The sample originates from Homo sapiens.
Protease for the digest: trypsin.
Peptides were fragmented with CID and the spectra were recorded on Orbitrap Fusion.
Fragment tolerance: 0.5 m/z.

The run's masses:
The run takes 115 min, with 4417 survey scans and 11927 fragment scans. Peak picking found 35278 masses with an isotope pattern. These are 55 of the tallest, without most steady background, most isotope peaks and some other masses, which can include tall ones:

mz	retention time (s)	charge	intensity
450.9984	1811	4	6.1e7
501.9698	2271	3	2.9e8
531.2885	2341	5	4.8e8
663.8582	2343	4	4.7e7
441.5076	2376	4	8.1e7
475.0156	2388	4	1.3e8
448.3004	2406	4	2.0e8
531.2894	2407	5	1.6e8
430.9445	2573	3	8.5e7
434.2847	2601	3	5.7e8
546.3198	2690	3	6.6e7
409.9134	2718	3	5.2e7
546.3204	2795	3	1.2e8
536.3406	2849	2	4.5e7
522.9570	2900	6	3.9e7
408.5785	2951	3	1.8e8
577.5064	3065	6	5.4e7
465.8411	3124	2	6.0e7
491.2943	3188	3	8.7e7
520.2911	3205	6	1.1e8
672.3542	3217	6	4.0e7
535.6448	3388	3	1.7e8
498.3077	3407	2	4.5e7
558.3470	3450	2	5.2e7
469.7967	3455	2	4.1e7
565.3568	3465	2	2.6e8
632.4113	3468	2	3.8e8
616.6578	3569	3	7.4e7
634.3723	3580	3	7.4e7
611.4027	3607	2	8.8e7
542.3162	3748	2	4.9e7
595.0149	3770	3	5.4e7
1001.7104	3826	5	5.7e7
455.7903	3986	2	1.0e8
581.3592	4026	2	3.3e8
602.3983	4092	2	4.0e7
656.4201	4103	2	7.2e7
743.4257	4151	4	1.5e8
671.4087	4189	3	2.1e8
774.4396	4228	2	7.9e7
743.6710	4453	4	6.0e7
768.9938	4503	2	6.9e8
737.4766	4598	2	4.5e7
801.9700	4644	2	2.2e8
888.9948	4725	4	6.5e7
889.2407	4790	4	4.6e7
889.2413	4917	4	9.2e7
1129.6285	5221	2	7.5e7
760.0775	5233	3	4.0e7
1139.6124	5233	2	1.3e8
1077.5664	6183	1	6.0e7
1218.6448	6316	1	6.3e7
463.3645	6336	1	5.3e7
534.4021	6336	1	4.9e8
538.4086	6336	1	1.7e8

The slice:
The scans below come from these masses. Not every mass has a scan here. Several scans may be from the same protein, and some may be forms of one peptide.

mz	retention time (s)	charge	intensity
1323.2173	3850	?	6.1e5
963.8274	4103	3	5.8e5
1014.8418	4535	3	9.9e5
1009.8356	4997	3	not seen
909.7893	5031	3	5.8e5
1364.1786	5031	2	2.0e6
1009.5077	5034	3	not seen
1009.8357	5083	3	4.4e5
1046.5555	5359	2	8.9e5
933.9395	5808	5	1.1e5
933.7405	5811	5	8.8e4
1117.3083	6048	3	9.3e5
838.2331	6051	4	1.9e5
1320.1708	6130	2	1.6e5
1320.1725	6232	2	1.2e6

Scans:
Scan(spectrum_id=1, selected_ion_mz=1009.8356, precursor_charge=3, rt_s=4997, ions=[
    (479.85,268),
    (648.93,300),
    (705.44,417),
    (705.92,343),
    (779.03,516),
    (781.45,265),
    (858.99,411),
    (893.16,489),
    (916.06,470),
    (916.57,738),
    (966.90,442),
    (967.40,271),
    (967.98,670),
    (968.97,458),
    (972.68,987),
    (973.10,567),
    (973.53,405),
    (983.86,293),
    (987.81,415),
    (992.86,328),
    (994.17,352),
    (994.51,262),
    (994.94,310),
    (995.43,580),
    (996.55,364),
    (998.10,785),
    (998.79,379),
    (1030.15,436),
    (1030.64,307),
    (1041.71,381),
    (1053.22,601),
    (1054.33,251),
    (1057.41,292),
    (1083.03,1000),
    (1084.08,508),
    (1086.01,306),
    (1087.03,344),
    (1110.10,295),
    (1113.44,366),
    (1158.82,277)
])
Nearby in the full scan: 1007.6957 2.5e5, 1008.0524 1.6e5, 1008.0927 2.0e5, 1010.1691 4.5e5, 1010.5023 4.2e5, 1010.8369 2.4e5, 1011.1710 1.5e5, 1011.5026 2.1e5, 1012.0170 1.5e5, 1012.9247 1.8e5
Ions assigned: y4 at 479.85 | y8 at 967.98 | y9 +N(deam) at 1083.03 | y16(2+) at 987.81 | b11(2+) at 916.57 | b12(2+) +I at 972.68 | b13(2+) +N(deam) at 1030.15 | b5 or y17(2+) at 1053.22 | y8 M+1 at 968.97 | y9 M+1 at 1084.08
Call: (tmt)-K(tmt)FSTMPFLFC(cam)NIN(deam)NVC(cam)N(deam)FASR
P(correct): 30%
Lower-ranked matches: (tmt)-K(tmt)FSTMPFLFC(cam)NIN(deam)N(deam)VC(cam)NFASR (10%); (tmt)-K(tmt)FSTMPFLFC(cam)NINN(deam)VC(cam)N(deam)FASR (5%); something else (55%)
Source protein: Collagen alpha-1(IV) chain (COL4A1, P02462), if the peptide is right

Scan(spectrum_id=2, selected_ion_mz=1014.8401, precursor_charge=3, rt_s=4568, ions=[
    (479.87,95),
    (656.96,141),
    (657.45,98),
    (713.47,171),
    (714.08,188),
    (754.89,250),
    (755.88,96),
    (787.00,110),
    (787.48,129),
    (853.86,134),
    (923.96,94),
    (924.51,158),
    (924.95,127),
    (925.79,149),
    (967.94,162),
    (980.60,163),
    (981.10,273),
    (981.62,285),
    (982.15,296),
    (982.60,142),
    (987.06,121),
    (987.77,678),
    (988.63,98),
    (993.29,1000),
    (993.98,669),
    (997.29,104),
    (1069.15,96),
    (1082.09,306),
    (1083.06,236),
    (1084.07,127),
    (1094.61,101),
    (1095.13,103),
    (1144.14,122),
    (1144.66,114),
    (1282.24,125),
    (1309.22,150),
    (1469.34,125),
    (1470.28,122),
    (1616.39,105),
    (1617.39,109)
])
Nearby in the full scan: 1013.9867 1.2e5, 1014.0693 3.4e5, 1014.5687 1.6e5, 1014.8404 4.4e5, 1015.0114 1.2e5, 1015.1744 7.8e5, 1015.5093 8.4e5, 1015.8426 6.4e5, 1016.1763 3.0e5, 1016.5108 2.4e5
Ions assigned: y4 at 479.87 | y6 +C(cam)N(deam) at 754.89 | y8 +NV at 967.94 | y9 +N at 1082.09 | y11 +NI at 1309.22 | y12 +C(cam) at 1469.34 | y13 +F at 1616.39 | y16(2+) +PFL at 987.77 | b5 at 1069.15 | b7(2+) +PF at 656.96 | b8(2+) +L at 714.08 | b9(2+) +F at 787.48 | b11(2+) +C(cam)N at 924.51 | b12(2+) +I at 981.10 | b14(2+) +NN at 1095.13 | b15(2+) +V at 1144.14 | b17(2+) +C(cam)N(deam) at 1282.24 | y6 M+1 at 755.88 | y9 M+1 at 1083.06 | y12 M+1 at 1470.28 | y13 M+1 at 1617.39
Call: (tmt)-K(tmt)FSTM(ox)PFLFC(cam)NINNVC(cam)N(deam)FASR
P(correct): 85%
Lower-ranked matches: something else (15%)
Source protein: Collagen alpha-1(IV) chain (COL4A1, P02462)

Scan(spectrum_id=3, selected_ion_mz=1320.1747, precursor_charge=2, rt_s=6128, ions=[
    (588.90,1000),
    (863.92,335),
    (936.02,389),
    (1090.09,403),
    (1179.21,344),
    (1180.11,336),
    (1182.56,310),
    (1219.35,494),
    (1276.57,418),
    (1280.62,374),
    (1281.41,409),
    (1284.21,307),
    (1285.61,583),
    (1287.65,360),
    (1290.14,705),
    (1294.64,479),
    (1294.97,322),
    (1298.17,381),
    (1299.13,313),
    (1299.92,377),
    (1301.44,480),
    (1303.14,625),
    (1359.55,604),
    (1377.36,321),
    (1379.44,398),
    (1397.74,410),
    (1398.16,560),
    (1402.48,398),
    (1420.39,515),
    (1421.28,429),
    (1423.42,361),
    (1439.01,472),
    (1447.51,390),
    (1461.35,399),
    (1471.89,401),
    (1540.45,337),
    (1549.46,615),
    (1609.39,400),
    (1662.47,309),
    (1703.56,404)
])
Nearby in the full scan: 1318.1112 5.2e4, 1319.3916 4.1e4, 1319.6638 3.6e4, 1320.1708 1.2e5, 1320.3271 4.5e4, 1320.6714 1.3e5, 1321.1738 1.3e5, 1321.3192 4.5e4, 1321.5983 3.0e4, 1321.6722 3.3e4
Ions assigned: y9 at 1179.21 | y11 +QL at 1420.39 | y12 +E at 1549.46 | y13 +L at 1662.47 | b9 at 1219.35 | b13 at 1703.56 | y11 M+1 at 1421.28
Call: (tmt)-MLN(deam)TSSLLEQLNEQFNWVSR
P(correct): 35%
Lower-ranked matches: something else (65%)
Source protein: Clusterin (CLU, P10909), if the peptide is right

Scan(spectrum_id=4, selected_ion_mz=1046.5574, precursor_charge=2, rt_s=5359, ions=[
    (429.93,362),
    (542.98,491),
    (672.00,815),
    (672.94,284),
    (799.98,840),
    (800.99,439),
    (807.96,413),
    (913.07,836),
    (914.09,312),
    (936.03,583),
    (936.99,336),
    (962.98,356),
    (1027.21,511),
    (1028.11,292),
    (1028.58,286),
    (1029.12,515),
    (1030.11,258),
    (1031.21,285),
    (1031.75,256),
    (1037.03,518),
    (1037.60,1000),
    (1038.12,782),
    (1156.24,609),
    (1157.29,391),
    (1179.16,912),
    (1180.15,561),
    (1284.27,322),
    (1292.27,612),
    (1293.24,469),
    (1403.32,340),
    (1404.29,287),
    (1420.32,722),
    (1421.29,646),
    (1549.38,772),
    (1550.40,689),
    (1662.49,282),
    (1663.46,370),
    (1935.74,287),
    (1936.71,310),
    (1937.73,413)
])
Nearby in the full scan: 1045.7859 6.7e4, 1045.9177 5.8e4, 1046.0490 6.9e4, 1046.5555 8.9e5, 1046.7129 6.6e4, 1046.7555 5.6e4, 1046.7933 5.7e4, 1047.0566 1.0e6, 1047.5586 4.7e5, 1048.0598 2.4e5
Ions assigned: y6 at 807.96 | y7 +Q at 936.03 | y9 +NE at 1179.16 | y10 +L at 1292.27 | y11 +Q at 1420.32 | y12 +E at 1549.38 | y13 +L at 1662.49 | b2 +(tmt)-SL at 429.93 | b3 +L at 542.98 | b4 +E at 672.00 | b5 +Q at 799.98 | b6 +L at 913.07 | b7 +N at 1027.21 | b8 +E at 1156.24 | b9 +Q at 1284.27 | b4 M+1 at 672.94 | b5 M+1 at 800.99 | b6 M+1 at 914.09 | y7 M+1 at 936.99 | b7 M+1 at 1028.11 | b8 M+1 at 1157.29 | y9 M+1 at 1180.15 | y10 M+1 at 1293.24 | y11 M+1 at 1421.29 | y12 M+1 at 1550.40
Call: (tmt)-SLLEQLNEQFNWVSR
P(correct): 99%
Lower-ranked matches: -
Source protein: Clusterin (CLU, P10909)

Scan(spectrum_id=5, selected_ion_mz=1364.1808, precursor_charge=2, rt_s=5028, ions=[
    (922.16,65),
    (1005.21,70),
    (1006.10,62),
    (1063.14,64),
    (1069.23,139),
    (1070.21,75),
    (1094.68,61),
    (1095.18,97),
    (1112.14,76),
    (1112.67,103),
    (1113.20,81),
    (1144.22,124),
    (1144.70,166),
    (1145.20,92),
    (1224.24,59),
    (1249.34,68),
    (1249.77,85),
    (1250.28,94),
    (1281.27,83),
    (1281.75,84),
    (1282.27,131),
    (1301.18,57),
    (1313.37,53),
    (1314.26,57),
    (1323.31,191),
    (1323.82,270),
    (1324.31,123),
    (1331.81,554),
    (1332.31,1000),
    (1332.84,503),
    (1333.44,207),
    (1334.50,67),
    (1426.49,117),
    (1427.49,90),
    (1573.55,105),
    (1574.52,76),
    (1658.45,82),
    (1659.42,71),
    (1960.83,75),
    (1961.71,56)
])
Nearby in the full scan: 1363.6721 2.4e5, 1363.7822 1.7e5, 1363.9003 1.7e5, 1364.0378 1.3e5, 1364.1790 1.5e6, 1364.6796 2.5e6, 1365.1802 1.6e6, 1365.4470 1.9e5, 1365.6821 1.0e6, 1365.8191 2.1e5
Ions assigned: y10 at 1301.18 | y13 +PFL at 1658.45 | b4 at 922.16 | b5 +M(ox) at 1069.23 | b7 +PF at 1313.37 | b8 +L at 1426.49 | b9 +F at 1573.55 | b12 +C(cam)NI at 1960.83 | b5 M+1 at 1070.21 | b8 M+1 at 1427.49 | b9 M+1 at 1574.52 | y13 M+1 at 1659.42 | b12 M+1 at 1961.71
Call: (tmt)-K(tmt)FSTM(ox)PFLFC(cam)NINNVC(cam)NF
P(correct): 90%
Lower-ranked matches: -
Source protein: Collagen alpha-1(IV) chain (COL4A1, P02462)

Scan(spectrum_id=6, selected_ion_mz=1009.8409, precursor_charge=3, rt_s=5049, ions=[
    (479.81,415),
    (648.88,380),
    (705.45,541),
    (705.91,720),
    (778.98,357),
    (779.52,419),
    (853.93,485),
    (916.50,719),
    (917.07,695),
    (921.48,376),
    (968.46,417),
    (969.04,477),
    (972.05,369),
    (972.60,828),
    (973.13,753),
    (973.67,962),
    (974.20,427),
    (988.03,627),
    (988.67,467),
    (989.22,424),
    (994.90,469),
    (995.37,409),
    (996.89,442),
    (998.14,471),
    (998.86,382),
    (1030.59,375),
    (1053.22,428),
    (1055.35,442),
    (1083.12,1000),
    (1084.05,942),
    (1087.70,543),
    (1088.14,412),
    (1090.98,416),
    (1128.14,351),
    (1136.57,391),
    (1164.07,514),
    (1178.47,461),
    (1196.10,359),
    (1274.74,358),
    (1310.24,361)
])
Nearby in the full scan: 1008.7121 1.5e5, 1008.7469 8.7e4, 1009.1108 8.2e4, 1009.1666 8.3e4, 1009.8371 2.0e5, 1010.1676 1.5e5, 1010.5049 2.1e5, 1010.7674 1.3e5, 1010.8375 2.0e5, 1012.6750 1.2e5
Compared with scan 2, this peptide measures about 15.00 Da lighter. Recurring here: that scan's y4 and y16(2+). Shifted by that mass, divided by the ion's charge: scan 2's b14(2+) to 1087.70, b17(2+) to 1274.74.
Ions assigned: y4 at 479.81 | y7 +VC(cam)N(deam) at 853.93 | y9 +N(deam)N at 1083.12 | y10 +I at 1196.10 | y11 +N at 1310.24 | y16(2+) at 988.03 | b11(2+) at 916.50 | b12(2+) +I at 972.60 | b13(2+) +N(deam) at 1030.59 | b14(2+) +N at 1087.70 | b17(2+) +VC(cam)N(deam) at 1274.74 | y17(2+) or b5 at 1053.22
Call: (tmt)-K(tmt)FSTMPFLFC(cam)NIN(deam)NVC(cam)N(deam)FASR
P(correct): 65%
Lower-ranked matches: (tmt)-K(tmt)FSTMPFLFC(cam)NIN(deam)N(deam)VC(cam)NFASR (15%); (tmt)-K(tmt)FSTMPFLFC(cam)NINN(deam)VC(cam)N(deam)FASR (10%)
Source protein: Collagen alpha-1(IV) chain (COL4A1, P02462)

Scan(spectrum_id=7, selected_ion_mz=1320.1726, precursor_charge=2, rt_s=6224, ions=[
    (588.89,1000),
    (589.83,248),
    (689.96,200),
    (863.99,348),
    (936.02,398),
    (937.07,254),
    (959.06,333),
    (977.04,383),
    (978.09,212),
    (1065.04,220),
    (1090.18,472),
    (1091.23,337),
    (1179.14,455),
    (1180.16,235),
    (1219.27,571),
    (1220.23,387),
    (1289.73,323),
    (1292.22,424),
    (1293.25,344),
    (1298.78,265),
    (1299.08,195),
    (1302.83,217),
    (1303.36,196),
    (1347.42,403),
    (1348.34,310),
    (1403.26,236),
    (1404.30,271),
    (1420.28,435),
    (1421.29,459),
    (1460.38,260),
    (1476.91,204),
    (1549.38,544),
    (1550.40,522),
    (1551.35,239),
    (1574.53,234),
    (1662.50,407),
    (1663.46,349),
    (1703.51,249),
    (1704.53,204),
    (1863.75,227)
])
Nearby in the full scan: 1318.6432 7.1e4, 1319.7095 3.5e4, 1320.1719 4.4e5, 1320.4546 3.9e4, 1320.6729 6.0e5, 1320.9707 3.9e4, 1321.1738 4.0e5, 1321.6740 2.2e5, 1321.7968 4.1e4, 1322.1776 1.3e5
Relative to scan 4, the neutral mass is about 547.23 Da heavier. Recurring here: scan 4's y7, y9, y10, y11, y12 and y13. Moved by the same mass: scan 4's b2 to 977.04 (b7 here), b3 to 1090.18 (b8 here), b4 to 1219.27 (b9 here), b5 to 1347.42 (b10 here), b6 to 1460.38 (b11 here).
Ions assigned: y7 at 936.02 | y8 +E at 1065.04 | y9 +N at 1179.14 | y10 +L at 1292.22 | y11 +Q at 1420.28 | y12 +E at 1549.38 | y13 +L at 1662.50 | b3 +(tmt)-MLN(deam) at 588.89 | b4 +T at 689.96 | b6 +SS at 863.99 | b7 +L at 977.04 | b8 +L at 1090.18 | b9 +E at 1219.27 | b10 +Q at 1347.42 | b11 +L at 1460.38 | b12 +N at 1574.53 | b13 +E at 1703.51 | y11-17 at 1403.26 | b7-18 at 959.06 | b3 M+1 at 589.83 | y7 M+1 at 937.07 | b7 M+1 at 978.09 | b8 M+1 at 1091.23 | y9 M+1 at 1180.16 | b9 M+1 at 1220.23 | y10 M+1 at 1293.25 | b10 M+1 at 1348.34 | y11 M+1 at 1421.29 | y12 M+1 at 1550.40 | y13 M+1 at 1663.46 | b13 M+1 at 1704.53
Call: (tmt)-MLN(deam)TSSLLEQLNEQFNWVSR
P(correct): 95%
Lower-ranked matches: -
Source protein: Clusterin (CLU, P10909)

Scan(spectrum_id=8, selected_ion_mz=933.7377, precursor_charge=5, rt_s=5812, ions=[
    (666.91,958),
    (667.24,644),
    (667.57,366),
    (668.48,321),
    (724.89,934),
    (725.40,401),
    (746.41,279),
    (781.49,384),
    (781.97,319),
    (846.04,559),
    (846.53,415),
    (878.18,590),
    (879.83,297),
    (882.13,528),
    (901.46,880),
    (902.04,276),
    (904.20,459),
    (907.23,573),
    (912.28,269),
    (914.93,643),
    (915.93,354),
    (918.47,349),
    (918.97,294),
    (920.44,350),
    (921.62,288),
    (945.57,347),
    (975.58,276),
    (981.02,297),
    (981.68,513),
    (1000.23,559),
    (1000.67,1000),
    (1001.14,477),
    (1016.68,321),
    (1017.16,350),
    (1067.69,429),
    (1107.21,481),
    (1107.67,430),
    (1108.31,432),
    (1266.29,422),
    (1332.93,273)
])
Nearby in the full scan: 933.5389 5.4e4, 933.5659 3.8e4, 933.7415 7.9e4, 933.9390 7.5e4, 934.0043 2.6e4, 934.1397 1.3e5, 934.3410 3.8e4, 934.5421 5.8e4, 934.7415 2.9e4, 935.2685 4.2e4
Ions assigned: y20(2+) at 1266.29 | y22(3+) +AT at 902.04 | b13(2+) at 781.97 | b14(2+) +E at 846.53 | b15(2+) +A at 882.13 | b17(2+) +QA at 981.68 | b18(2+) +A at 1017.16 | b19(2+) +T at 1067.69
Call: (tmt)-IGLVRPGTALELLEAQAATGFIVDPVSNLRLPVEEAYK(tmt)R
P(correct): 90%
Lower-ranked matches: -
Source protein: Desmoplakin (DSP, P15924)

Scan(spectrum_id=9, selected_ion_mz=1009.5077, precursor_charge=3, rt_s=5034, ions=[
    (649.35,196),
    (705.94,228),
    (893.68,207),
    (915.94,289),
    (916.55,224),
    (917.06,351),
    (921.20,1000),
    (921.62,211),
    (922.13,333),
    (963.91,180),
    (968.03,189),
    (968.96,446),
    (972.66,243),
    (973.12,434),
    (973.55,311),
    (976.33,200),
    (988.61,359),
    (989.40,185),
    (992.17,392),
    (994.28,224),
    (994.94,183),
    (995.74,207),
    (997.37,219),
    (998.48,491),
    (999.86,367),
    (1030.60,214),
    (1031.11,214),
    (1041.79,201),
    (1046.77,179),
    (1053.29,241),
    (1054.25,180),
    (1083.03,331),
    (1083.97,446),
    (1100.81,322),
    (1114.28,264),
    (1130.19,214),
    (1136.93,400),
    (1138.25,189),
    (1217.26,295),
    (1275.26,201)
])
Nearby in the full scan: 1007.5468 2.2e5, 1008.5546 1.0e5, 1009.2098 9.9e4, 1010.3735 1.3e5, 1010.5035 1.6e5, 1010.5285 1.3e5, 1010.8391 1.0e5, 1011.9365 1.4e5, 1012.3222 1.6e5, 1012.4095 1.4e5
Ions assigned: y17(2+) at 1053.29 | b7(2+) at 649.35 | b8(2+) +L at 705.94 | b11(2+) +FC(cam)N(deam) at 917.06 | b12(2+) +I at 973.55 | b13(2+) +N at 1030.60 | b15(2+) +NV at 1136.93 | b16(2+) +C(cam) at 1217.26
Call: (tmt)-K(tmt)FSTMPFLFC(cam)N(deam)INNVC(cam)NFASR
P(correct): 35%
Lower-ranked matches: (tmt)-K(tmt)FSTMPFLFC(cam)NIN(deam)NVC(cam)NFASR (15%); something else (50%)
Source protein: Collagen alpha-1(IV) chain (COL4A1, P02462), if the peptide is right

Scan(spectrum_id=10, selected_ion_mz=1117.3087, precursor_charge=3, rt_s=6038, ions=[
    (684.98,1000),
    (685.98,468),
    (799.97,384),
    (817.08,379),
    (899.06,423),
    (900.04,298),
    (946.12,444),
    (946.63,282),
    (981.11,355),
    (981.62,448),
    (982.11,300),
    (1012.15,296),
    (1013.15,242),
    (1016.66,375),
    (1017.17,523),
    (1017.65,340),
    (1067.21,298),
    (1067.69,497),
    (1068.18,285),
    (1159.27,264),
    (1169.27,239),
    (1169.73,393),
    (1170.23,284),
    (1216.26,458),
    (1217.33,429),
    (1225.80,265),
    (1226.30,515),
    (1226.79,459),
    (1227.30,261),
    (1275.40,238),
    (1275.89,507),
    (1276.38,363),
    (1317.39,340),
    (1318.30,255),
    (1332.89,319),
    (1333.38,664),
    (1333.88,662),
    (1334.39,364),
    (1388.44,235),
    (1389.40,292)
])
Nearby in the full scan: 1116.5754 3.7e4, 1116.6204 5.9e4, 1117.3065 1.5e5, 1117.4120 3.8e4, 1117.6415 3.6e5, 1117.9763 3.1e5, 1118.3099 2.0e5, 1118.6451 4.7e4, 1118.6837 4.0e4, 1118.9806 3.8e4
Relative to scan 8, the neutral mass is about 1314.75 Da lighter. Shared peaks include that scan's b17(2+), b18(2+) and b19(2+).
Ions assigned: y6 at 684.98 | y7 +D at 799.97 | y8 +V at 899.06 | y9 +I at 1012.15 | y10 +F at 1159.27 | y11 +G at 1216.26 | y12 +T at 1317.39 | y13 +A at 1388.44 | b17(2+) at 981.62 | b18(2+) +A at 1017.17 | b19(2+) +T at 1067.69 | b21(2+) +GF at 1169.73 | b22(2+) +I at 1226.30 | b23(2+) +V at 1275.89 | b24(2+) +D at 1333.38 | b16(2+) or y27(3+) at 946.12 | y6 M+1 at 685.98 | y8 M+1 at 900.04 | y9 M+1 at 1013.15 | y11 M+1 at 1217.33 | y12 M+1 at 1318.30
Call: (tmt)-IGLVRPGTALELLEAQAATGFIVDPVSNLR
P(correct): 90%
Lower-ranked matches: -
Source protein: Desmoplakin (DSP, P15924)

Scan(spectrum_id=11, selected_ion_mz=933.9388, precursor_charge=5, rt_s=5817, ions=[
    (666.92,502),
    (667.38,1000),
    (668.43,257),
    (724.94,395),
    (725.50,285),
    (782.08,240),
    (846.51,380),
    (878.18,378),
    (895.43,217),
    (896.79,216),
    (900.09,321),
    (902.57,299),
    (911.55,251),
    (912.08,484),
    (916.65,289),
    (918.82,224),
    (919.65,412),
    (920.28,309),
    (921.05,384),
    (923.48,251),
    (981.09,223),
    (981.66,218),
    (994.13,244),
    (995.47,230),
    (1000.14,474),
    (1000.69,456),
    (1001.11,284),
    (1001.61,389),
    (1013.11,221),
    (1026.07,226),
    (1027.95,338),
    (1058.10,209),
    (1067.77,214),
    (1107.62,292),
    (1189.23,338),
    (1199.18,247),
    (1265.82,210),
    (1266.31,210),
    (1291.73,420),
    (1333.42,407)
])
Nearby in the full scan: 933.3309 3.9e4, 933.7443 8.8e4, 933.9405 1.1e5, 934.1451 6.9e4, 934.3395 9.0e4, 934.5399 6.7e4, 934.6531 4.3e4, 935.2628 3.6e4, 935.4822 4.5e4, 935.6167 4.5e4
Ions assigned: y5 at 895.43 | y9(2+) at 667.38 | y13(2+) at 902.57 | y15(2+) +PV at 1000.69 | y16(2+) +D at 1058.10 | y17(2+) +V at 1107.62 | y20(2+) +GFI at 1266.31 | y21(3+) +T at 878.18 | b12(2+) at 725.50 | b13(2+) +L at 782.08 | b14(2+) +E at 846.51 | b17(2+) +AQA at 981.66 | b19(2+) +AT at 1067.77 | b24(2+) at 1333.42
Call: (tmt)-IGLVRPGTALELLEAQAATGFIVDPVSNLRLPVEEAYK(tmt)R selected as M+1
P(correct): 90%
Lower-ranked matches: -
Source protein: Desmoplakin (DSP, P15924)

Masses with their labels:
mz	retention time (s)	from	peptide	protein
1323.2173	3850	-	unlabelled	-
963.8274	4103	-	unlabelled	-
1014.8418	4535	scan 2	(tmt)-K(tmt)FSTM(ox)PFLFC(cam)NINNVC(cam)N(deam)FASR	COL4A1
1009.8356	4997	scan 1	(tmt)-K(tmt)FSTMPFLFC(cam)NIN(deam)NVC(cam)N(deam)FASR (only a guess)	COL4A1, if the peptide is right
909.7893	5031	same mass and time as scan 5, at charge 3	(tmt)-K(tmt)FSTM(ox)PFLFC(cam)NINNVC(cam)NF	COL4A1
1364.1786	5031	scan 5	(tmt)-K(tmt)FSTM(ox)PFLFC(cam)NINNVC(cam)NF	COL4A1
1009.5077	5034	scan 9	(tmt)-K(tmt)FSTMPFLFC(cam)N(deam)INNVC(cam)NFASR (only a guess)	COL4A1, if the peptide is right
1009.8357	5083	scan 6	(tmt)-K(tmt)FSTMPFLFC(cam)NIN(deam)NVC(cam)N(deam)FASR (site uncertain)	COL4A1
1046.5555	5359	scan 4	(tmt)-SLLEQLNEQFNWVSR	CLU
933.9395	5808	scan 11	(tmt)-IGLVRPGTALELLEAQAATGFIVDPVSNLRLPVEEAYK(tmt)R selected as M+1	DSP
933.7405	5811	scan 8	(tmt)-IGLVRPGTALELLEAQAATGFIVDPVSNLRLPVEEAYK(tmt)R	DSP
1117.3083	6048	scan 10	(tmt)-IGLVRPGTALELLEAQAATGFIVDPVSNLR	DSP
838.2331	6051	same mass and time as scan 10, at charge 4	(tmt)-IGLVRPGTALELLEAQAATGFIVDPVSNLR	DSP
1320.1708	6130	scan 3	(tmt)-MLN(deam)TSSLLEQLNEQFNWVSR (only a guess)	CLU, if the peptide is right
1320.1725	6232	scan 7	(tmt)-MLN(deam)TSSLLEQLNEQFNWVSR	CLU

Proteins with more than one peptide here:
- Scans 2, 5 and 6: 2 peptides of Collagen alpha-1(IV) chain (COL4A1, P02462). These scans cover residues 1496-1516 of its 1669 residues. Scans 1 and 9 may belong here too.
- Scans 4 and 7: 2 peptides of Clusterin (CLU, P10909). These scans cover residues 352-371 of its 449 residues. Scan 3 may belong here too.
- Scans 8, 10 and 11: 2 peptides of Desmoplakin (DSP, P15924). These scans cover residues 2280-2318 of its 2871 residues.